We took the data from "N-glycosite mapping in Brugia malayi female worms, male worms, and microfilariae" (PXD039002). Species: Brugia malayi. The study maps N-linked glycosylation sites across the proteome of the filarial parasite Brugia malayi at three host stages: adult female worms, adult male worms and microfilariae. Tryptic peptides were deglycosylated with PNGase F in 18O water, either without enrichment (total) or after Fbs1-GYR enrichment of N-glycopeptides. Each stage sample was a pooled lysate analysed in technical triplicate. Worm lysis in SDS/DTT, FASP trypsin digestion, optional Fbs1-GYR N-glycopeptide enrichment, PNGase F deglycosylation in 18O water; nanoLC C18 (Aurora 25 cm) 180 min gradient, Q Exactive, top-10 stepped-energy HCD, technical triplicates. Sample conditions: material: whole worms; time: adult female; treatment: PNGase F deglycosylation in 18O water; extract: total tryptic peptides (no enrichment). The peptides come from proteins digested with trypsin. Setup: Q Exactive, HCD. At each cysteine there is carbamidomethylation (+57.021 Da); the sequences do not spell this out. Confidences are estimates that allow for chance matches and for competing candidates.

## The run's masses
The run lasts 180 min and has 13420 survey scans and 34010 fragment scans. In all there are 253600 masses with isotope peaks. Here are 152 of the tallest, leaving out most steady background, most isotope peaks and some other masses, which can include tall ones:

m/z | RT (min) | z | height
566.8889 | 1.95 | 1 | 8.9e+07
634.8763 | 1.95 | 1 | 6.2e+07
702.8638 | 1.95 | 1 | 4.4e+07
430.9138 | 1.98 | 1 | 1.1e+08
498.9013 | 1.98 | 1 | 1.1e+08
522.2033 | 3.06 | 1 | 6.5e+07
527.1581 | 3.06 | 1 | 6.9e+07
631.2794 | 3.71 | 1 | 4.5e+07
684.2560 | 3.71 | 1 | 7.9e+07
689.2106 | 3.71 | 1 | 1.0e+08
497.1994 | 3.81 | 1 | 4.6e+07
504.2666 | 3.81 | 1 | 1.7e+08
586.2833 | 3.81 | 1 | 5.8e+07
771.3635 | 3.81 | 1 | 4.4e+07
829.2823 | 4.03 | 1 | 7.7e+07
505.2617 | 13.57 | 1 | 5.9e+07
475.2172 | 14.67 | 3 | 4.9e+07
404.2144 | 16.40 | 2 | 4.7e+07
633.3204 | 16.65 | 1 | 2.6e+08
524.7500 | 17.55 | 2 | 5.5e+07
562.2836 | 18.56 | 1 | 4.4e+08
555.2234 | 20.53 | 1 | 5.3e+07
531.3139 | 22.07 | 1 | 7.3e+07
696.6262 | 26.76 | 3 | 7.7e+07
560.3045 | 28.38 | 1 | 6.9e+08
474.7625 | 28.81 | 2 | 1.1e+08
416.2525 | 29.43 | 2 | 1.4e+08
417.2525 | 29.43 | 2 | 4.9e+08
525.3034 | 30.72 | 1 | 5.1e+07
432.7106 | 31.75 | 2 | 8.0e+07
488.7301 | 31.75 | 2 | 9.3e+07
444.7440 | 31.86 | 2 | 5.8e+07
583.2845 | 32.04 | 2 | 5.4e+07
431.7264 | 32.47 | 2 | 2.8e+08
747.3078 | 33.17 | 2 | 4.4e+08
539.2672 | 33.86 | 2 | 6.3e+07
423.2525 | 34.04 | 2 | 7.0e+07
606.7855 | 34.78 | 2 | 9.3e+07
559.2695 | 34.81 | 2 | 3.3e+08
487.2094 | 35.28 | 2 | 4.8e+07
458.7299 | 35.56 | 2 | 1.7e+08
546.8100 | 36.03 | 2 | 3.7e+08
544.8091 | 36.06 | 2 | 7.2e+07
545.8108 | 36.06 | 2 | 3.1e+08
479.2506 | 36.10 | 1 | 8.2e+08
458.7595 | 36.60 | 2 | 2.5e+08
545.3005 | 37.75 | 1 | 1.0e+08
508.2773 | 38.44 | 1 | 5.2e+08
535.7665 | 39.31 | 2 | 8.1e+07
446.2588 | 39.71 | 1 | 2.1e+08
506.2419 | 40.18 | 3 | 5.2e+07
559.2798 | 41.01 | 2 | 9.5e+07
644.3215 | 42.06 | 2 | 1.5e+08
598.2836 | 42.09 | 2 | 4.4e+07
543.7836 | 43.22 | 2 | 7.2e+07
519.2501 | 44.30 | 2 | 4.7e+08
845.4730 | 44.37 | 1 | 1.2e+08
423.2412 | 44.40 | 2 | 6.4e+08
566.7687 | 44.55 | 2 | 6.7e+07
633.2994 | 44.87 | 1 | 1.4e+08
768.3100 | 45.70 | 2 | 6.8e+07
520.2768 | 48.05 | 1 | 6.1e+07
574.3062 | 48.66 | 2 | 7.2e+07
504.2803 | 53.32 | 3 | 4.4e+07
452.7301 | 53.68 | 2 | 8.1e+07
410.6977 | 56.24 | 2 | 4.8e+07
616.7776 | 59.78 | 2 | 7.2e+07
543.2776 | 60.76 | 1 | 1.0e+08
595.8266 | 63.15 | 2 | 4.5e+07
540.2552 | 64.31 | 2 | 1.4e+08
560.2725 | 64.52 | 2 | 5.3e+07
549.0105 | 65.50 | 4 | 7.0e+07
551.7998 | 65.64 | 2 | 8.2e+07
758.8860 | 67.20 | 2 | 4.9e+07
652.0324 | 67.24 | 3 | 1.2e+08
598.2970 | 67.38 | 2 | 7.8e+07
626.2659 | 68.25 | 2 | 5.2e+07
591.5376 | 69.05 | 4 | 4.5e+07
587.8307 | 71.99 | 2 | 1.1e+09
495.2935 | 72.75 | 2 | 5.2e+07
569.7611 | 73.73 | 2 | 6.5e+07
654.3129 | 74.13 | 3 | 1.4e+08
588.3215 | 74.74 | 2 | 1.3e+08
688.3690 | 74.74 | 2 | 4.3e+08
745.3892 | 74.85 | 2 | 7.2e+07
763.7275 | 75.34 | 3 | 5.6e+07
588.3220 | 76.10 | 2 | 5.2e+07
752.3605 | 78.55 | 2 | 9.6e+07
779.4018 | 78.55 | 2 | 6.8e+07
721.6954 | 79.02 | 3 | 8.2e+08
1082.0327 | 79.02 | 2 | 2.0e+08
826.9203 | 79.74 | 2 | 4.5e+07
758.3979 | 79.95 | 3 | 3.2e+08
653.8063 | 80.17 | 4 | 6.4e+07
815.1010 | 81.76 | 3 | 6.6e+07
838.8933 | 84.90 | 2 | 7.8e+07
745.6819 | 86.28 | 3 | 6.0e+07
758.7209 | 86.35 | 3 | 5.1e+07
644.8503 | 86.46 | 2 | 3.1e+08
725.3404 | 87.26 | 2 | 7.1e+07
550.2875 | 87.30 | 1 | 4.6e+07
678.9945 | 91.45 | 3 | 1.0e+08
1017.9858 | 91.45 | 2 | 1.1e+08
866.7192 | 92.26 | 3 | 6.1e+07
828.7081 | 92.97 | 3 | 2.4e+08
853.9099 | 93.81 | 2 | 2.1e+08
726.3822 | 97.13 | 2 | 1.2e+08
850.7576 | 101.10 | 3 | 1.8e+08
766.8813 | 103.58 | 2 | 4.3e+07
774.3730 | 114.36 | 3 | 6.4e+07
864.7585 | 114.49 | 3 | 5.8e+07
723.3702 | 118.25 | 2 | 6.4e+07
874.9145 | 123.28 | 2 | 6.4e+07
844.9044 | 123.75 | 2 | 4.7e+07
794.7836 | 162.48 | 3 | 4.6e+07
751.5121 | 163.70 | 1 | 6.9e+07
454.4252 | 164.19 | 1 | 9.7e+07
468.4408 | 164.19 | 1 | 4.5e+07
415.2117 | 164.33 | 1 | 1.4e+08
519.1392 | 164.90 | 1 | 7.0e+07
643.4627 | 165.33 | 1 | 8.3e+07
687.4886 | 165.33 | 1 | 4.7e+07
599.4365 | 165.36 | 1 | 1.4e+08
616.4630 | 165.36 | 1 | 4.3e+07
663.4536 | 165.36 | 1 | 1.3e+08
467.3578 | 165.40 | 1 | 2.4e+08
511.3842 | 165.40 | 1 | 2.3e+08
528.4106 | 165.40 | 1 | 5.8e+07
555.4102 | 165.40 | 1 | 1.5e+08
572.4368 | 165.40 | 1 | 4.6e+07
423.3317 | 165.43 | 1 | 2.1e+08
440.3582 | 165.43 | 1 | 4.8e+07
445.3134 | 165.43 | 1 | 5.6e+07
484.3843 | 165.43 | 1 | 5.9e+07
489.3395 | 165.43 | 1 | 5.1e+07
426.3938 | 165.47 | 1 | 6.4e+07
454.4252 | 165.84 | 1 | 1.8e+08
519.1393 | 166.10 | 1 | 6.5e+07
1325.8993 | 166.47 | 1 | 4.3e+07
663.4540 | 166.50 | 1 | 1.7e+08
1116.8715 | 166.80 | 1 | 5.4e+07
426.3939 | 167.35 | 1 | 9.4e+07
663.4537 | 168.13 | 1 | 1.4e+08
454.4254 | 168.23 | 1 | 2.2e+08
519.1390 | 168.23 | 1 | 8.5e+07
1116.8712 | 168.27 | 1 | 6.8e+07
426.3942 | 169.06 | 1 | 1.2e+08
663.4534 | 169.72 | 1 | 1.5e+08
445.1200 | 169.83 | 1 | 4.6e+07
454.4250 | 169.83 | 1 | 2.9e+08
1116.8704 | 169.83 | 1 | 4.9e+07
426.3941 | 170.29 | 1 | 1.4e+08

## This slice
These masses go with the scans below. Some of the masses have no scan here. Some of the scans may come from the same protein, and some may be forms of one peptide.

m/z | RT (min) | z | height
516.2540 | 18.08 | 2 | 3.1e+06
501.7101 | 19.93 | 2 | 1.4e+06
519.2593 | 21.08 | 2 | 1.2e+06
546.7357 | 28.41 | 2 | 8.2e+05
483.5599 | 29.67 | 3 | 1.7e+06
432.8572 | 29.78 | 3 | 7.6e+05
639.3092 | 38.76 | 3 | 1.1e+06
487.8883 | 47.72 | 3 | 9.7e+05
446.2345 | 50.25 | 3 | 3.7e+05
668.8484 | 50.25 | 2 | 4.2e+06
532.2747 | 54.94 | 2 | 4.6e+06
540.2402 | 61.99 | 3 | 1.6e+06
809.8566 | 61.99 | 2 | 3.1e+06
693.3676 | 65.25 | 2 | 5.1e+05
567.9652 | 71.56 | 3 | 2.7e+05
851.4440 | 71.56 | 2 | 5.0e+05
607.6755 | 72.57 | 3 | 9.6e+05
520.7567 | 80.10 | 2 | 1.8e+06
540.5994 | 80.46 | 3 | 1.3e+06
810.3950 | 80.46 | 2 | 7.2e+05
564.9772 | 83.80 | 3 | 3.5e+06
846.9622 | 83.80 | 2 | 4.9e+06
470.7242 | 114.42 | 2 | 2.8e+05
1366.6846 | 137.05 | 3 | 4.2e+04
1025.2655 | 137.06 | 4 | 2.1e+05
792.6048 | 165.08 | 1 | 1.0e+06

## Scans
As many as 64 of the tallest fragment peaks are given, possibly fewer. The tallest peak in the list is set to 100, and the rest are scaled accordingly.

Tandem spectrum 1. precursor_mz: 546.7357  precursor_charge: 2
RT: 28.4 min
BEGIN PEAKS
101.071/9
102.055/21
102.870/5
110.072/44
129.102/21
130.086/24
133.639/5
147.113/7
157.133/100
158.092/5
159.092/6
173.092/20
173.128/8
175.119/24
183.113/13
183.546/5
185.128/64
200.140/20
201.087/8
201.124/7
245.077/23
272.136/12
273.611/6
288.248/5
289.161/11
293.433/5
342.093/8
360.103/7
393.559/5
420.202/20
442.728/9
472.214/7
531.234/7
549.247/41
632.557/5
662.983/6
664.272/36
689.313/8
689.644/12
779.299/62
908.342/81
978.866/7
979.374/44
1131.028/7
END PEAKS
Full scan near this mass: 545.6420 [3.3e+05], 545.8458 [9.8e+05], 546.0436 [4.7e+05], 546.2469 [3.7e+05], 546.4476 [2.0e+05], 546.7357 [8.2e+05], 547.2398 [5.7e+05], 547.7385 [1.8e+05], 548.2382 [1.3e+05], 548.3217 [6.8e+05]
Sequences that fit:
#1 LAEDDEMNR: 0.99
From: BMA-GPA-16 (Bma-gpa-16, A0A0K0JJN7)
Fragment ions: 102.06 (imm E); 157.13 (a2); 158.09 (y1-NH3); 173.09 (internal-AE-CO); 175.12 (y1); 185.13 (b2); 201.09 (internal-AE); 245.08 (internal-ED); 272.14 (y2-NH3); 289.16 (y2); 342.09 (internal-EDD-H2O); 360.10 (internal-EDD); 420.20 (y3); 531.23 (y4-H2O); 549.25 (y4); 664.27 (y5); 779.30 (y6); 908.34 (y7); 979.37 (y8)

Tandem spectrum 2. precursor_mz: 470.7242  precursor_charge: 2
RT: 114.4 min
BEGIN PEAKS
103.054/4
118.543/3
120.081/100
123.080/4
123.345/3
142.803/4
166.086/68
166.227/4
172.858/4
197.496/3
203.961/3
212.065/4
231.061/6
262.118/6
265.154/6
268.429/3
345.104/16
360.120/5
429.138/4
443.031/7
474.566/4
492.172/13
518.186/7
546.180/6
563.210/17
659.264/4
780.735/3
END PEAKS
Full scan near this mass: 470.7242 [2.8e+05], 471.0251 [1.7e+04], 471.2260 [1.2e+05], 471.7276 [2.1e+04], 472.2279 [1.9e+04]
Sequences that fit:
#1 DDNFAIVF: 0.99
From: Vacuolar proton pump subunit B (Bma-vha-12, A0A0K0IZ72)
Fragment ions: 120.08 (imm F); 166.09 (y1); 231.06 (b2); 262.12 (internal-NF); 265.15 (y2); 345.10 (b3); 492.17 (b4); 546.18 (b5-NH3); 563.21 (b5); 659.26 (b6-NH3)

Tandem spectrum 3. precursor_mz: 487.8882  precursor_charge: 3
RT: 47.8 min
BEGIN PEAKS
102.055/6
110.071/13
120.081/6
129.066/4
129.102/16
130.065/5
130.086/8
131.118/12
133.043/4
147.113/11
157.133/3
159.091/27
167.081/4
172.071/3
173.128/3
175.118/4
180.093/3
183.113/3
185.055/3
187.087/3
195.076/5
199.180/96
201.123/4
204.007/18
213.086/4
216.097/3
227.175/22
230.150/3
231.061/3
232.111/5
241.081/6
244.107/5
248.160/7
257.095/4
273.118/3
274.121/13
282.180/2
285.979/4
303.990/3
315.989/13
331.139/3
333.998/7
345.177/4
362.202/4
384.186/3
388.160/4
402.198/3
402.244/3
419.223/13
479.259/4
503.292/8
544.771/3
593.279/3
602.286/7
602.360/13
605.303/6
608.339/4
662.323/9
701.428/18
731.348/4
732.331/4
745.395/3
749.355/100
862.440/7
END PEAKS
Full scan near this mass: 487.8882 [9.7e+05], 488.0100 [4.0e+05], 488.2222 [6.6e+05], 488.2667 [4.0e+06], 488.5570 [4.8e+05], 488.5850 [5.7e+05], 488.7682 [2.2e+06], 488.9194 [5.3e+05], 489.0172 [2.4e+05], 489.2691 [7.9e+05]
Sequences that fit:
#1 EEDDEVHSINFK: 0.90
From: Pyruvate kinase (Bma-pyk-1, A0A0K0JAY7)
Fragment ions: 102.06 (a1); 110.07 (imm H); 120.08 (imm F); 129.10 (y1-H2O); 130.09 (y1-NH3); 147.11 (y1); 241.08 (b2-H2O); 544.77 (y9++); 593.28 (y10-H2O++); 602.29 (y10++); 608.34 (y5); 745.40 (y6)
Probable second peptide in the scan: LCVVTAGVR/2 at m/z 487.78, with 175.12 (y1); 274.12 (b2); 402.24 (y4); 503.29 (y5); 602.36 (y6); 701.43 (y7)

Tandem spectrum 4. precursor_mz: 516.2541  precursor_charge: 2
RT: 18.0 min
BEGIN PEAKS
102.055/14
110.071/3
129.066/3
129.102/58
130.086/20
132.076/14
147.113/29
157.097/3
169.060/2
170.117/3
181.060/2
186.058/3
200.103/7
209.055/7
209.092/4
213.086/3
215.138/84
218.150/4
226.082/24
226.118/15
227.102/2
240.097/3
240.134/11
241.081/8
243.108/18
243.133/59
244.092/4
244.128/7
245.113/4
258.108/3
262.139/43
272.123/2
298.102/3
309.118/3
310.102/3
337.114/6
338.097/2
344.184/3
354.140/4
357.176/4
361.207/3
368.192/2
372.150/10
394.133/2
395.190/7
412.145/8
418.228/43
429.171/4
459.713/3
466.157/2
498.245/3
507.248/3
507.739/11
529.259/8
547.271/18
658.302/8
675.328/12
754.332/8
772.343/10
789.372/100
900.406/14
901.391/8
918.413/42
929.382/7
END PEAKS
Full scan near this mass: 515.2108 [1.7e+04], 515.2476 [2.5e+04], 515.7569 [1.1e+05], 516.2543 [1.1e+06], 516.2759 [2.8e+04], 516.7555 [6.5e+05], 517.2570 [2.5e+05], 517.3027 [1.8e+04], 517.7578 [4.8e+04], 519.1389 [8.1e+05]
Sequences that fit:
#1 IENQEGVDK: 0.99
From: Pyruvate kinase (Bma-pyk-1, A0A0K0JAY7)
Fragment ions: 102.06 (imm E); 129.10 (y1-H2O); 130.09 (y1-NH3); 147.11 (y1); 157.10 (internal-GV); 215.14 (a2); 226.08 (internal-EN-H2O); 240.10 (internal-QE-H2O); 243.11 (internal-NQ); 243.13 (b2); 244.09 (internal-EN); 244.13 (y2-H2O); 245.11 (y2-NH3); 258.11 (internal-QE); 262.14 (y2); 272.12 (internal-GVD); 344.18 (y3-NH3); 354.14 (internal-ENQ-H2O); 357.18 (b3); 361.21 (y3); 372.15 (internal-ENQ); 395.19 (y7++); 418.23 (y4); 429.17 (internal-NQEG); 459.71 (y8++); 507.25 (precursor-H2O++); 507.74 (precursor-NH3++); 529.26 (y5-H2O); 547.27 (y5); 658.30 (y6-NH3); 675.33 (y6); 772.34 (y7-NH3); 789.37 (y7); 900.41 (y8-H2O); 901.39 (y8-NH3); 918.41 (y8)

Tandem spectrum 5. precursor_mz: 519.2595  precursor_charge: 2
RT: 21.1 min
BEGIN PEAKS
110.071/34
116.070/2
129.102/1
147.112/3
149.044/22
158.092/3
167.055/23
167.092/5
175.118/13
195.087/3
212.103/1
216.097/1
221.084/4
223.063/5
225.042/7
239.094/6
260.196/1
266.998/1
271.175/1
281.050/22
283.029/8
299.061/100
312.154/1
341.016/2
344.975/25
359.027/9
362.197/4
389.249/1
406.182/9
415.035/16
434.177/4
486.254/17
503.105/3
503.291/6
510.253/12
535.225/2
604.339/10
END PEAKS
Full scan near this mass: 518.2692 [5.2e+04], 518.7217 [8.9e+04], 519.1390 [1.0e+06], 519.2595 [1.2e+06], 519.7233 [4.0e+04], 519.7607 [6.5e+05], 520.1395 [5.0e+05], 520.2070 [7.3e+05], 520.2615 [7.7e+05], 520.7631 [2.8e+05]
Sequences that fit:
#1 (-17.03)-QGAGHTNTLR: 0.90
From: Pyruvate kinase (Bma-pyk-1, A0A0K0JAY7)
Fragment ions: 110.07 (imm H); 158.09 (y1-NH3); 175.12 (y1); 212.10 (a3); 271.18 (y2-NH3); 362.20 (y6-H2O++); 389.25 (y3); 406.18 (a5); 434.18 (b5); 503.29 (y4); 510.25 (precursor-H2O++); 535.23 (b6); 604.34 (y5)

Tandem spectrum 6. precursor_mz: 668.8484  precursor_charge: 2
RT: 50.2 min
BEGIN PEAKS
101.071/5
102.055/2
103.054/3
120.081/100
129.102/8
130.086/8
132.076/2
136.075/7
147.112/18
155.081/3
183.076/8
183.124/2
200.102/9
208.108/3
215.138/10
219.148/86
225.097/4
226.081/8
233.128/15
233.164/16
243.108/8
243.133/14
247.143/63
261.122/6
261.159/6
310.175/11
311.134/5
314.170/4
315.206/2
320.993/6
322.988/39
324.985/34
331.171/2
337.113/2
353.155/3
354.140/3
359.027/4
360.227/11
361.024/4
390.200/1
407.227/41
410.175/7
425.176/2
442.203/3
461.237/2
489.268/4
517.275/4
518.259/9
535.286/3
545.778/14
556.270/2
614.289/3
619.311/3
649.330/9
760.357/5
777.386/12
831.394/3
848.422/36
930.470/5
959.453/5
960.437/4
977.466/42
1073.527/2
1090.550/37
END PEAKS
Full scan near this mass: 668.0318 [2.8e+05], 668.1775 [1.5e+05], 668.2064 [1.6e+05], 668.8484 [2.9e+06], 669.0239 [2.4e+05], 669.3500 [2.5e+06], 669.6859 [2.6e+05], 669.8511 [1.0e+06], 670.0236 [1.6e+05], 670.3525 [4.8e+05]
Sequences that fit:
#1 VFIEAQNQPYK: 0.99
From: Uncharacterized protein (Bm2837, A0A4E9FJF8)
Fragment ions: 101.07 (imm Q); 102.06 (imm E); 120.08 (imm F); 129.10 (y1-H2O); 130.09 (y1-NH3); 136.08 (imm Y); 147.11 (y1); 200.10 (internal-AQ); 215.14 (internal-IE-CO); 219.15 (a2); 233.13 (internal-PY-CO); 233.16 (internal-FI-CO); 243.11 (internal-QN); 243.13 (internal-IE); 247.14 (b2); 261.12 (internal-PY); 261.16 (internal-FI); 310.18 (y2); 314.17 (internal-IEA); 360.23 (b3); 390.20 (y3-NH3); 407.23 (y3); 442.20 (internal-AQNQ); 461.24 (internal-FIEA); 489.27 (b4); 517.28 (y4-H2O); 518.26 (y4-NH3); 535.29 (y4); 545.78 (y9++); 619.31 (y10++); 649.33 (y5); 760.36 (y6-NH3); 777.39 (y6); 831.39 (y7-NH3); 848.42 (y7); 930.47 (b8); 959.45 (y8-H2O); 960.44 (y8-NH3); 977.47 (y8); 1073.53 (y9-NH3); 1090.55 (y9)

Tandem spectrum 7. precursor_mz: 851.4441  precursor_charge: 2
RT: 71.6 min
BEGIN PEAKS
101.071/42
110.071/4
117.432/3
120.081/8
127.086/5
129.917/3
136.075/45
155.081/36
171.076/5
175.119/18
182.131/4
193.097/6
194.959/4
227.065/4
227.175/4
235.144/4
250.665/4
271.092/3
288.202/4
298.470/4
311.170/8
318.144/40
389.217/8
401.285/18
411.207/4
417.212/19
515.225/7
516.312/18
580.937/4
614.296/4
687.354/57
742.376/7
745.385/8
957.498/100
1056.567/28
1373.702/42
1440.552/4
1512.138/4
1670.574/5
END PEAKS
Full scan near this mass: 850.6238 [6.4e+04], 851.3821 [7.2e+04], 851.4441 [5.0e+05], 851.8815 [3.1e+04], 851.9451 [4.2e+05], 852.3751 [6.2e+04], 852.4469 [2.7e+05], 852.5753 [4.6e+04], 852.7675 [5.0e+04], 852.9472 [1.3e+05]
Sequences that fit:
#1 ISQPGYVPTQDDILR: 0.99
From: BMA-GPA-16 (Bma-gpa-16, A0A0K0JJN7)
Fragment ions: 101.07 (imm Q); 127.09 (internal-PG-CO); 136.08 (imm Y); 155.08 (internal-PG); 175.12 (y1); 227.18 (internal-IL); 288.20 (y2); 311.17 (b3-H2O); 318.14 (internal-PGY); 401.29 (y3); 417.21 (internal-PGYV); 516.31 (y4); 687.35 (y12++); 742.38 (y6-NH3); 745.39 (b7); 957.50 (y8); 1056.57 (y9); 1373.70 (y12)

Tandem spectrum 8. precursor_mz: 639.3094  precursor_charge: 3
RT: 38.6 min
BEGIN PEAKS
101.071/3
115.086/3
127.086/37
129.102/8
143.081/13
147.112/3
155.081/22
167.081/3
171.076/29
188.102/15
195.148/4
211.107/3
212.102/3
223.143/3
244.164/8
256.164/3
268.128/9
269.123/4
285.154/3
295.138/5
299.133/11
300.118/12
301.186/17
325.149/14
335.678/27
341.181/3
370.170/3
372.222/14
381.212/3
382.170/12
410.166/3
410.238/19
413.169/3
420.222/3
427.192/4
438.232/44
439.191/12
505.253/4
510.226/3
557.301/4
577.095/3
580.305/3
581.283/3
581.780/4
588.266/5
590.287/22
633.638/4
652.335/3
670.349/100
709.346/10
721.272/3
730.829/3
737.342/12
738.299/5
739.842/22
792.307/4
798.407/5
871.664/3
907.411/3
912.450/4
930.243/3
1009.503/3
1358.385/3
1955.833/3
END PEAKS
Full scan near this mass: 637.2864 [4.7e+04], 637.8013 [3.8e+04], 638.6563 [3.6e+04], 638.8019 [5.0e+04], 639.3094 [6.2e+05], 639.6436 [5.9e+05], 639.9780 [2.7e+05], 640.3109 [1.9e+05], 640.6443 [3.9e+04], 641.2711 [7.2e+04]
Sequences that fit: no reliable match

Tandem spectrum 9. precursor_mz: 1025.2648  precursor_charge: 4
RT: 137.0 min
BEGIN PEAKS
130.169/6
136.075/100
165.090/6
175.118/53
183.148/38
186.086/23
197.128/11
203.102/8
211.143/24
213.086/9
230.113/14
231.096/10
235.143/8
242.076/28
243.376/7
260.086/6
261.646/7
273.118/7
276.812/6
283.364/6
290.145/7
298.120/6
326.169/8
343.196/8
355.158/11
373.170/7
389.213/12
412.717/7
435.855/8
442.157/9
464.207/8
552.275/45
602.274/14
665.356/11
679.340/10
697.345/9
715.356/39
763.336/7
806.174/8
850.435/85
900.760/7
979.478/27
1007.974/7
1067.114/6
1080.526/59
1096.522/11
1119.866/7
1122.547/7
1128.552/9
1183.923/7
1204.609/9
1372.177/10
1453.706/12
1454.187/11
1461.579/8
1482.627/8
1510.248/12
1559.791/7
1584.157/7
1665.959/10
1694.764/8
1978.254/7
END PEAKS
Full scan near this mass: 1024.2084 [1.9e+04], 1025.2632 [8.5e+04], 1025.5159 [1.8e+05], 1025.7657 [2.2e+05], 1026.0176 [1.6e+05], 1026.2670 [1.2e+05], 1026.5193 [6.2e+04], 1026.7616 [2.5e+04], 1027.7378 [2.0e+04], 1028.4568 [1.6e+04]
Sequences that fit:
#1 N(+0.98)GSITQIPILSMPNDDITHPIPDLTGYITEGQIYVDR: 0.90
From: Vacuolar proton pump subunit B (Bma-vha-12, A0A0K0IZ72)
Fragment ions: 136.08 (imm Y); 175.12 (y1); 183.15 (internal-IP-CO); 186.09 (internal-GQ); 203.10 (internal-TE-CO); 211.14 (internal-IP); 213.09 (internal-PD); 230.11 (internal-TQ); 231.10 (internal-TE); 242.08 (b3-H2O); 260.09 (b3); 273.12 (y2-NH3); 290.15 (y2); 326.17 (internal-IPD); 343.20 (internal-ITQ); 355.16 (b4-H2O); 373.17 (b4); 389.21 (y3); 442.16 (internal-PNDD); 552.28 (y4); 602.27 (b6); 665.36 (y5); 697.35 (b7-H2O); 715.36 (b7); 850.44 (y7); 979.48 (y8); 1080.53 (y9); 1128.55 (y30+++)

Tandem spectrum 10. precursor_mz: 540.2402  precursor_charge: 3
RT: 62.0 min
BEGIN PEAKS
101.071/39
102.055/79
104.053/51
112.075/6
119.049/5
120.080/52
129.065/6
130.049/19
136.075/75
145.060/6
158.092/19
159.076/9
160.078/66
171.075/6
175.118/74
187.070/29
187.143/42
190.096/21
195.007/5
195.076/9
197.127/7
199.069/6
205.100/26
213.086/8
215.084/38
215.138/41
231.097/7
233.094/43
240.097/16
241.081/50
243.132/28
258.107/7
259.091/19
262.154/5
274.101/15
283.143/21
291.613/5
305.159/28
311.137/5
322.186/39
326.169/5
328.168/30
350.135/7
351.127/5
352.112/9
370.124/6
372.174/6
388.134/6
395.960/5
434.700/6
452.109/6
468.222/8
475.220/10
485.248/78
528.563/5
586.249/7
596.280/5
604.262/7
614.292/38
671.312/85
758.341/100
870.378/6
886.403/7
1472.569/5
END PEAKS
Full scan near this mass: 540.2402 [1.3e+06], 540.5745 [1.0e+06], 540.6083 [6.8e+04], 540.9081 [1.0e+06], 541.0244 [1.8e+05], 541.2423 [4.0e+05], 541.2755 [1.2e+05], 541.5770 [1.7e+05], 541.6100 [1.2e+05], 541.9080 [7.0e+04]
Sequences that fit:
#1 MTIEEEQSGEYFR: 0.99
From: Pyruvate kinase (Bma-pyk-1, A0A0K0JAY7)
Fragment ions: 101.07 (imm Q); 102.06 (imm E); 104.05 (imm M); 120.08 (imm F); 136.08 (imm Y); 145.06 (internal-SG); 158.09 (y1-NH3); 159.08 (internal-GE-CO); 175.12 (y1); 187.07 (internal-GE); 187.14 (internal-TI-CO); 197.13 (internal-TI-H2O); 205.10 (a2); 215.08 (b2-H2O); 215.14 (internal-TI); 231.10 (internal-EE-CO); 233.09 (b2); 240.10 (internal-EQ-H2O); 241.08 (internal-EE-H2O); 243.13 (internal-IE); 258.11 (internal-EQ); 259.09 (internal-EE); 274.10 (internal-SGE); 283.14 (internal-YF-CO); 305.16 (y2-NH3); 311.14 (internal-YF); 322.19 (y2); 328.17 (b3-H2O); 350.14 (internal-GEY); 370.12 (internal-EEE-H2O); 372.17 (internal-IEE); 388.13 (internal-EEE); 434.70 (y7-H2O++); 468.22 (y3-NH3); 475.22 (b4); 485.25 (y3); 586.25 (b5-H2O); 596.28 (y4-H2O); 604.26 (b5); 614.29 (y4); 671.31 (y5); 758.34 (y6); 886.40 (y7)

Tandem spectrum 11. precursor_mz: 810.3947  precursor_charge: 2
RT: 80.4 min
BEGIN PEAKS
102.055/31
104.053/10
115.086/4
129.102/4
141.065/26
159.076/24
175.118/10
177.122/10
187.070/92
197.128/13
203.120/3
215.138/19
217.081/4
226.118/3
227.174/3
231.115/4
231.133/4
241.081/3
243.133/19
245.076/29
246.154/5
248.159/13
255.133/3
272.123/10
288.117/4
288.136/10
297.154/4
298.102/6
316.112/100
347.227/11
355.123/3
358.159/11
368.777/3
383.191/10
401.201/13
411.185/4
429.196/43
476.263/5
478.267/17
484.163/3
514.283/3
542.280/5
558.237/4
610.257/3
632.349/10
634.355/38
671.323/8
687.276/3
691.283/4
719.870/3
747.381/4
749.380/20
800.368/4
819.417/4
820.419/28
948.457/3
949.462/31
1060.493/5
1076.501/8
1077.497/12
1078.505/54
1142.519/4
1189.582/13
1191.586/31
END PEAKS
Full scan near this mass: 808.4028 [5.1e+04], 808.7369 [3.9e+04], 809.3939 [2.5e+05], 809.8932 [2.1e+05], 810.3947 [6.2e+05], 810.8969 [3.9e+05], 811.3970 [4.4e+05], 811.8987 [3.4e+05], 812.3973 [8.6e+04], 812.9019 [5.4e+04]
Sequences that fit:
#1 ADEIIEEADGVMVAR at M+2: 0.99
From: Pyruvate kinase (Bma-pyk-1, A0A0K0JAY7)
Fragment ions: 102.06 (imm E); 104.05 (imm M); 159.08 (a2); 175.12 (y1); 187.07 (b2); 203.12 (internal-VM-CO); 215.14 (internal-EI-CO); 217.08 (internal-DE-CO); 227.17 (internal-II); 231.12 (internal-VM); 243.13 (internal-EI); 245.08 (internal-DE); 246.15 (y2); 272.12 (internal-DGV); 288.12 (a3); 288.14 (internal-GVM); 298.10 (b3-H2O); 316.11 (b3); 358.16 (internal-DEI); 401.20 (y8-NH3++); 411.19 (b4-H2O); 429.20 (b4); 476.26 (y4); 514.28 (a5); 542.28 (b5); 632.35 (y6); 671.32 (b6); 747.38 (y7); 800.37 (b7); 1076.50 (y10); 1077.50 (y10 isotope); 1078.51 (y10 2nd isotope); 1142.52 (b11); 1189.58 (y11)

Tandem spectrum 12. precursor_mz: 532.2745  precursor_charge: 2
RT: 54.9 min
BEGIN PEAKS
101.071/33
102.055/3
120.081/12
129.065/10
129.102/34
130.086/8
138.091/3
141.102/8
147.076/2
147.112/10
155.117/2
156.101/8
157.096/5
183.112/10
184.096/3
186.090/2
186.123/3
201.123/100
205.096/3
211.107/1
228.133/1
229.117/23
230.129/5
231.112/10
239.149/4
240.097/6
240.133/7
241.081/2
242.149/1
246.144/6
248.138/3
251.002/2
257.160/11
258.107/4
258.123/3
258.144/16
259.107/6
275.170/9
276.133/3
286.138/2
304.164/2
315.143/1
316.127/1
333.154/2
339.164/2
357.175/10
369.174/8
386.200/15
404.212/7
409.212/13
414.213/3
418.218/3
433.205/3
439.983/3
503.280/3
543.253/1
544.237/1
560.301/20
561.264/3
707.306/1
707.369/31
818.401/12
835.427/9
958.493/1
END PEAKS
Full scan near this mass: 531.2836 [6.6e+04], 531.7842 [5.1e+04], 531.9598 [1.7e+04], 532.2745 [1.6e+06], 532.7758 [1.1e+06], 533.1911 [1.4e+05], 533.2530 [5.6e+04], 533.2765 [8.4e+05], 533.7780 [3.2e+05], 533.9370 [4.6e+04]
Sequences that fit:
#1 DLQFGVEQK: 0.99
From: Pyruvate kinase (Bma-pyk-1, A0A0K0JAY7)
Fragment ions: 101.07 (imm Q); 102.06 (imm E); 120.08 (imm F); 129.10 (y1-H2O); 130.09 (y1-NH3); 147.11 (y1); 157.10 (internal-GV); 201.12 (a2); 205.10 (internal-FG); 211.11 (b2-H2O); 229.12 (b2); 240.10 (internal-EQ-H2O); 242.15 (internal-LQ); 248.14 (internal-QF-CO); 257.16 (y2-H2O); 258.11 (internal-EQ); 258.14 (y2-NH3); 275.17 (y2); 276.13 (internal-QF); 286.14 (internal-GVE); 304.16 (internal-FGV); 333.15 (internal-QFG); 339.16 (b3-H2O); 357.18 (b3); 386.20 (y3-H2O); 404.21 (y3); 409.21 (y7-H2O++); 418.22 (y7++); 433.21 (internal-FGVE); 503.28 (y4); 543.25 (b5-H2O); 544.24 (b5-NH3); 560.30 (y5); 561.26 (b5); 707.37 (y6); 818.40 (y7-NH3); 835.43 (y7)

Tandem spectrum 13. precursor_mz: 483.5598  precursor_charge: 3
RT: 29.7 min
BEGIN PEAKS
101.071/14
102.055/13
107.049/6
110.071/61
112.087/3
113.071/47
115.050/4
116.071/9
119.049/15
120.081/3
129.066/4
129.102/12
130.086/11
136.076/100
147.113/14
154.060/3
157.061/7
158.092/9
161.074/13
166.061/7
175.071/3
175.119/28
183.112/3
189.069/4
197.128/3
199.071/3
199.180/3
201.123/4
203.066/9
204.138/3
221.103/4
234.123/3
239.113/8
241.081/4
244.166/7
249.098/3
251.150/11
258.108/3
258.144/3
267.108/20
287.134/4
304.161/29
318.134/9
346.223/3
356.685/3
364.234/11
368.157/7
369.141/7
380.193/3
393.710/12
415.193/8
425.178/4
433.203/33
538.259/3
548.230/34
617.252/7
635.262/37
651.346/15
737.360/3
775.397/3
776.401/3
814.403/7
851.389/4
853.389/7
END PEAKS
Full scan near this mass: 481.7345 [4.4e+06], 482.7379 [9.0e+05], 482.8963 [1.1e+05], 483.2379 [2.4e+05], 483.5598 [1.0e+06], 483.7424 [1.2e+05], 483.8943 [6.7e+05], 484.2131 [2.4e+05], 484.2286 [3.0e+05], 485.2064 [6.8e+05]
Sequences that fit:
#1 IIHETGYSDEER: 0.98
From: BMA-GPA-16 (Bma-gpa-16, A0A0K0JJN7)
Fragment ions: 102.06 (imm E); 110.07 (imm H); 112.09 (imm R-NH3); 136.08 (imm Y); 158.09 (y1-NH3); 175.07 (internal-SD-CO); 175.12 (y1); 199.18 (a2); 203.07 (internal-SD); 239.11 (internal-HE-CO); 249.10 (internal-HE-H2O); 251.15 (internal-IH); 267.11 (internal-HE); 287.13 (y2-NH3); 304.16 (y2); 318.13 (y5++); 346.22 (b3-H2O); 364.23 (b3); 368.16 (internal-HET); 380.19 (internal-IHE); 415.19 (y3-H2O); 425.18 (internal-HETG); 433.20 (y3); 548.23 (y4); 617.25 (y5-H2O); 635.26 (y5); 651.35 (b6); 814.40 (b7)

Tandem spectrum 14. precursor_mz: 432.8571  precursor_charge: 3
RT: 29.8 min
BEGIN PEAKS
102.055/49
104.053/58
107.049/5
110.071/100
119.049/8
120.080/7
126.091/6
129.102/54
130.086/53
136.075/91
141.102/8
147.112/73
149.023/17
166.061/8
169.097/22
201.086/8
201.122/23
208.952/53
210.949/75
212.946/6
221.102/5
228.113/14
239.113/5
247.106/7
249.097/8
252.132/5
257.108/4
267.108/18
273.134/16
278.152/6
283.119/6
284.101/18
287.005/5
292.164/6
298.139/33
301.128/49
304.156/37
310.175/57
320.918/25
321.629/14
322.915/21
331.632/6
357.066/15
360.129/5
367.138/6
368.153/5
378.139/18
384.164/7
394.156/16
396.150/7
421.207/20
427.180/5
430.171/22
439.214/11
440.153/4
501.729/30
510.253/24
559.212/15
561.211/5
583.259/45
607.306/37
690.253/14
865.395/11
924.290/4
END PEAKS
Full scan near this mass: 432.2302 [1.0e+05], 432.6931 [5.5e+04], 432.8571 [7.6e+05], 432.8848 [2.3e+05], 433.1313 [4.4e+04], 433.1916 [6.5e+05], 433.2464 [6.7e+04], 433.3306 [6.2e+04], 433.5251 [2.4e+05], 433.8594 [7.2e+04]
Sequences that fit:
#1 MYHEEPAEYK: 0.99
From: Aspartate aminotransferase (Q95VP1)
Fragment ions: 102.06 (imm E); 104.05 (imm M); 110.07 (imm H); 129.10 (y1-H2O); 130.09 (y1-NH3); 136.08 (imm Y); 141.10 (internal-PA-CO); 147.11 (y1); 169.10 (internal-PA); 201.09 (internal-AE); 239.11 (internal-HE-CO); 249.10 (internal-HE-H2O); 267.11 (internal-HE); 273.13 (internal-YH-CO); 292.16 (y2-H2O); 298.14 (internal-EPA); 301.13 (internal-YH); 304.16 (y5++); 310.18 (y2); 378.14 (internal-HEE-H2O); 394.16 (b6++); 396.15 (internal-HEE); 421.21 (y3-H2O); 427.18 (precursor-NH3+++); 430.17 (internal-YHE); 439.21 (y3); 501.73 (y8++); 510.25 (y4); 559.21 (internal-YHEE); 561.21 (b4); 583.26 (y9++); 607.31 (y5); 690.25 (b5); 865.40 (y7)

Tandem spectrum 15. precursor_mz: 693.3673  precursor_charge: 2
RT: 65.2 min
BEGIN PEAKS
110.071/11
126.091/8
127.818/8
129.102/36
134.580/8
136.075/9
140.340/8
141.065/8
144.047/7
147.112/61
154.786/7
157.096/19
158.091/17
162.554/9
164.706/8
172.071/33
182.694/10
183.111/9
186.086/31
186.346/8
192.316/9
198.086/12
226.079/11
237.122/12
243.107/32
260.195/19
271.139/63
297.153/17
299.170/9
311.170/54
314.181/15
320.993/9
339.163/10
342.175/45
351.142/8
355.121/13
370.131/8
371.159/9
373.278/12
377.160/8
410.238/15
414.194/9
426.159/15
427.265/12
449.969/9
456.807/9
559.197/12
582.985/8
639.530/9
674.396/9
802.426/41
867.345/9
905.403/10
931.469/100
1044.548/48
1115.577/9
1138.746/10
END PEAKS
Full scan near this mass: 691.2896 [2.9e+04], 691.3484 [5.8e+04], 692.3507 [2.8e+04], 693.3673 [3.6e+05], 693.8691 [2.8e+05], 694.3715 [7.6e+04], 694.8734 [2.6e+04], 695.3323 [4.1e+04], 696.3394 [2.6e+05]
Sequences that fit:
#1 VGNALEENADILK: 0.99
From: Bm2122 (Bm2122, A0A4E9FDB5)
Fragment ions: 129.10 (a2); 147.11 (y1); 157.10 (b2); 158.09 (internal-NA-CO); 172.07 (internal-GN); 186.09 (internal-NA); 243.11 (internal-GNA); 260.20 (y2); 271.14 (b3); 299.17 (internal-NAL); 314.18 (a4); 342.18 (b4); 373.28 (y3); 414.19 (internal-NADI); 802.43 (y7); 931.47 (y8); 1044.55 (y9)

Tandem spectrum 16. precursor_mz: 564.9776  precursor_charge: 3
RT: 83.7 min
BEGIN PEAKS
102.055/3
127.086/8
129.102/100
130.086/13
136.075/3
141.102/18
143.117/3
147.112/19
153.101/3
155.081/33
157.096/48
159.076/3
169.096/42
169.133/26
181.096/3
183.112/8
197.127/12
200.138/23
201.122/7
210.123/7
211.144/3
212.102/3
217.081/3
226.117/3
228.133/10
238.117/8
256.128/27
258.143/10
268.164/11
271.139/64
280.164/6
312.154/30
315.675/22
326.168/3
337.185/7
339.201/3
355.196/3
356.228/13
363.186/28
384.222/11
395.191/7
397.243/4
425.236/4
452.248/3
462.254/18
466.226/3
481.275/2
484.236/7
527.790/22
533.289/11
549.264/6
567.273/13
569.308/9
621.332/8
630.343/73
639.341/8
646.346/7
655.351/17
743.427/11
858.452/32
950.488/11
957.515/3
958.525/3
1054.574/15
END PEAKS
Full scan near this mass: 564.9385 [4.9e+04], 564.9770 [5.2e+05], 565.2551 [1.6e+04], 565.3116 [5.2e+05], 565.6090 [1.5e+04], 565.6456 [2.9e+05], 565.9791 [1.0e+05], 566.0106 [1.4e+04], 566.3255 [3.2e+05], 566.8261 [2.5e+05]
Sequences that fit:
#1 GVNLPGTPVDLPAVSEK: 0.99
From: Pyruvate kinase (Bma-pyk-1, A0A0K0JAY7)
Fragment ions: 102.06 (imm E); 127.09 (internal-PG-CO); 129.10 (a2); 130.09 (y1-NH3); 141.10 (internal-PA-CO); 147.11 (y1); 155.08 (internal-PG); 157.10 (b2); 159.08 (internal-GT); 169.10 (internal-PA); 169.13 (internal-PV-CO); 197.13 (internal-PV); 200.14 (internal-NL-CO); 211.14 (internal-LP); 217.08 (internal-SE); 228.13 (internal-NL); 238.12 (internal-PGT-H2O); 256.13 (internal-PGT); 258.14 (y2-H2O); 268.16 (internal-LPG); 271.14 (b3); 312.15 (internal-PVD); 315.68 (y6++); 326.17 (internal-DLP); 355.20 (internal-GTPV); 356.23 (a4); 363.19 (y3); 384.22 (b4); 425.24 (internal-PVDL); 452.25 (internal-PGTPV); 462.25 (y4); 481.28 (b5); 484.24 (internal-PAVSE); 527.79 (y10++); 533.29 (y5); 567.27 (internal-PGTPVD); 569.31 (y11-H2O++); 621.33 (b7-H2O); 630.34 (y6); 639.34 (b7); 646.35 (y13-H2O++); 655.35 (y13++); 743.43 (y7); 858.45 (y8); 950.49 (b10); 957.52 (y9); 958.53 (y9 isotope); 1054.57 (y10)

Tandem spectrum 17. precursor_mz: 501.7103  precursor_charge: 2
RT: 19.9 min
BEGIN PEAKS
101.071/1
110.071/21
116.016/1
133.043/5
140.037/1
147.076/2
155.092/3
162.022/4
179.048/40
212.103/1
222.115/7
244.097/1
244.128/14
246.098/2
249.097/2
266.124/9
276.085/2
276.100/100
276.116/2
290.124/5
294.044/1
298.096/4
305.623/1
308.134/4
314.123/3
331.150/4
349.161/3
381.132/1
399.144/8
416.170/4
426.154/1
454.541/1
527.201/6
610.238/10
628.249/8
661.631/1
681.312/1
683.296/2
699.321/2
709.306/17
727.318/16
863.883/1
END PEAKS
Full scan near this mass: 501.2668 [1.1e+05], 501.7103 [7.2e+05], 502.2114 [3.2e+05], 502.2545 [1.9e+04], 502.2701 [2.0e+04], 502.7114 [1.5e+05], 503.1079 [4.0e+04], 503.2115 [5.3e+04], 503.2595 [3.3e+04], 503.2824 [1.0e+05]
Sequences that fit:
#1 M(+15.99)GAECGPHK: 0.25
#2 anything else: 0.75
From: SANT domain-containing protein (Bma-ada-2, A0A4E9FL06), if the peptide is right
Fragment ions: 110.07 (imm H); 133.04 (imm C(cam)); 212.10 (b3-CH4SO); 276.10 (b3); 709.31 (y6-H2O); 727.32 (y6)

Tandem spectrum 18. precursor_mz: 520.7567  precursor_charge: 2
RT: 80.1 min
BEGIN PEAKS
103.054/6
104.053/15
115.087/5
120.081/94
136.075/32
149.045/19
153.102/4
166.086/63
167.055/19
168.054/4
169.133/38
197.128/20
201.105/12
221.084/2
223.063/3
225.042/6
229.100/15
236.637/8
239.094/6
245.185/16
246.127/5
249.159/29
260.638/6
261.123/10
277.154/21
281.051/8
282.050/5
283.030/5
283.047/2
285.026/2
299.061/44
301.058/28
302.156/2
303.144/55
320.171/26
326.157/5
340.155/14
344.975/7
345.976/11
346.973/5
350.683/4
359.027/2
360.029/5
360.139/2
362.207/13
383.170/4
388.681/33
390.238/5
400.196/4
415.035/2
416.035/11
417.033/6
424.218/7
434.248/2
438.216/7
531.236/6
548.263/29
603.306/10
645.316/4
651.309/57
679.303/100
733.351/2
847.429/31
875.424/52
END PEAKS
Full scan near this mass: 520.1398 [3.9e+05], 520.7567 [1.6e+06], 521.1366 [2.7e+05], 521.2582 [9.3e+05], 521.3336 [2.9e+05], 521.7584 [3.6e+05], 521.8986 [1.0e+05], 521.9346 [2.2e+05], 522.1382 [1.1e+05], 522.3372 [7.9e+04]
Sequences that fit:
#1 YRPMMPVF: 0.95
From: Pyruvate kinase (Bma-pyk-1, A0A0K0JAY7)
Fragment ions: 104.05 (imm M); 120.08 (imm F); 136.08 (imm Y); 166.09 (y1); 169.13 (internal-PV-CO); 197.13 (internal-PV); 201.11 (internal-PM-CO); 229.10 (internal-PM); 302.16 (b2-H2O); 303.14 (b2-NH3); 320.17 (b2); 340.16 (b5++); 360.14 (internal-PMM); 362.21 (y3); 388.68 (b6++); 400.20 (b3-NH3); 438.22 (b7++); 531.24 (b4-NH3); 548.26 (b4); 651.31 (a5); 679.30 (b5); 847.43 (a7); 875.42 (b7)

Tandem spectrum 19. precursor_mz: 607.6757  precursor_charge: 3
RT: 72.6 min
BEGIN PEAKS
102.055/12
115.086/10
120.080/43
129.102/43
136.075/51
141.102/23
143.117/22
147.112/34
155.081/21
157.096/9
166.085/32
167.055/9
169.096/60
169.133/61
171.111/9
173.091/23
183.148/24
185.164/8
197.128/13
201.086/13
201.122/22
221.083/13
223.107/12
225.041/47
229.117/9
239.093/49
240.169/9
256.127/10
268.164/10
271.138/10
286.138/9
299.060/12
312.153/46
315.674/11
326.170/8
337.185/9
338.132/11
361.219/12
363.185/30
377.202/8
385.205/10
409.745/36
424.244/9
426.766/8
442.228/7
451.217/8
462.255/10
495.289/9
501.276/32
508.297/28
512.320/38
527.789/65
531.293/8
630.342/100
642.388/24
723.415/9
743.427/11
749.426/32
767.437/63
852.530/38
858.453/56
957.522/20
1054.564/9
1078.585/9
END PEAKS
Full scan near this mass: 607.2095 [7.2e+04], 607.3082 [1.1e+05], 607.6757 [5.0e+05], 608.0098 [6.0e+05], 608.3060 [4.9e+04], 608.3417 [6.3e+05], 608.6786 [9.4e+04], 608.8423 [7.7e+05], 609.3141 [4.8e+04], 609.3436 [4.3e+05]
Against scan 16, this peptide measures about 128.09 Da heavier. Shared peaks include that scan's y4, y6, y6++, y7, y8, y9, y10 and y10++. Moved by the same mass: scan 16's b4 to 512.32 (b5 here), b7 to 767.44 (b8 here), b10 to 1078.59 (b11 here).
Sequences that fit:
#1 KGVNLPGTPVDLPAVSEK: 0.99
From: Pyruvate kinase (Bma-pyk-1, A0A0K0JAY7)
Fragment ions: 102.06 (imm E); 129.10 (y1-H2O); 143.12 (internal-AV-CO); 147.11 (y1); 155.08 (internal-PG); 157.10 (internal-GV); 169.10 (b2-NH3); 169.13 (internal-PV-CO); 171.11 (internal-AV); 173.09 (y3-H2O++); 197.13 (internal-PV); 201.12 (internal-DL-CO); 229.12 (internal-DL); 256.13 (internal-PGT); 268.16 (b3-NH3); 271.14 (internal-GVN); 312.15 (internal-PVD); 315.67 (y6++); 326.17 (internal-DLP); 363.19 (y3); 462.26 (y4); 495.29 (b5-NH3); 512.32 (b5); 527.79 (y10++); 630.34 (y6); 743.43 (y7); 749.43 (b8-H2O); 767.44 (b8); 858.45 (y8); 957.52 (y9); 1054.56 (y10); 1078.59 (b11)

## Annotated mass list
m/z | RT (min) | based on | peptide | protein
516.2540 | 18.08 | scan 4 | IENQEGVDK | Bma-pyk-1
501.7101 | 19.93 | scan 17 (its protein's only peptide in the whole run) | M(+15.99)GAECGPHK (only a guess) | Bma-ada-2, if the peptide is right (rests on one peptide)
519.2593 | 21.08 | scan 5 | (-17.03)-QGAGHTNTLR | Bma-pyk-1
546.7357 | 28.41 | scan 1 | LAEDDEMNR | Bma-gpa-16
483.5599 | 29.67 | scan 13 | IIHETGYSDEER | Bma-gpa-16
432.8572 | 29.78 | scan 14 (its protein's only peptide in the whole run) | MYHEEPAEYK | Aspartate aminotransferase (Q95VP1) (rests on one peptide)
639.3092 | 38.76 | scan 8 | unknown | -
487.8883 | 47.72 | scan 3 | EEDDEVHSINFK | Bma-pyk-1
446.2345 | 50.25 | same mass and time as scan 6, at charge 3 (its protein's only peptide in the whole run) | VFIEAQNQPYK | Uncharacterized protein (A0A4E9FJF8) (rests on one peptide)
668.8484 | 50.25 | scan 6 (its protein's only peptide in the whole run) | VFIEAQNQPYK | Uncharacterized protein (A0A4E9FJF8) (rests on one peptide)
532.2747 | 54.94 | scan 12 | DLQFGVEQK | Bma-pyk-1
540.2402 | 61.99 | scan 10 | MTIEEEQSGEYFR | Bma-pyk-1
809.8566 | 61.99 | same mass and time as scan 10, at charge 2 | MTIEEEQSGEYFR | Bma-pyk-1
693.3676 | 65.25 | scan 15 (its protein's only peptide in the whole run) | VGNALEENADILK | Bm2122 (A0A4E9FDB5) (rests on one peptide)
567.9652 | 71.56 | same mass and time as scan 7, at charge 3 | ISQPGYVPTQDDILR | Bma-gpa-16
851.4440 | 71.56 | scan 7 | ISQPGYVPTQDDILR | Bma-gpa-16
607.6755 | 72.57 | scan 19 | KGVNLPGTPVDLPAVSEK | Bma-pyk-1
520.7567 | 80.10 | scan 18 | YRPMMPVF | Bma-pyk-1
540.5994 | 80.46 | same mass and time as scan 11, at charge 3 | ADEIIEEADGVMVAR at M+2 | Bma-pyk-1
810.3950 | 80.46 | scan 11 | ADEIIEEADGVMVAR at M+2 | Bma-pyk-1
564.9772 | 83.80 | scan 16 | GVNLPGTPVDLPAVSEK | Bma-pyk-1
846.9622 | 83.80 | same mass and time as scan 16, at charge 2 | GVNLPGTPVDLPAVSEK | Bma-pyk-1
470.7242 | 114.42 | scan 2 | DDNFAIVF | Bma-vha-12
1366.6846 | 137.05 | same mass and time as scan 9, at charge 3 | N(+0.98)GSITQIPILSMPNDDITHPIPDLTGYITEGQIYVDR | Bma-vha-12
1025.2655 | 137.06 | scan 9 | N(+0.98)GSITQIPILSMPNDDITHPIPDLTGYITEGQIYVDR | Bma-vha-12
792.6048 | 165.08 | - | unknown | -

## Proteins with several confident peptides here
- Scans 1, 7 and 13: 3 peptides of BMA-GPA-16 (Bma-gpa-16, A0A0K0JJN7). These scans cover residues 54-65, 161-175 and 233-241 of its 354 residues.
- Scans 2 and 9: 2 peptides of Vacuolar proton pump subunit B (Bma-vha-12, A0A0K0IZ72). These scans cover residues 207-214 and 328-364 of its 505 residues.
- Scans 3, 4, 5, 10, 11, 12, 16, 18 and 19: 9 peptides of Pyruvate kinase (Bma-pyk-1, A0A0K0JAY7). These scans cover residues 3-14, 30-42, 232-249, 253-261, 296-319, 469-476 and 542-551 of its 556 residues.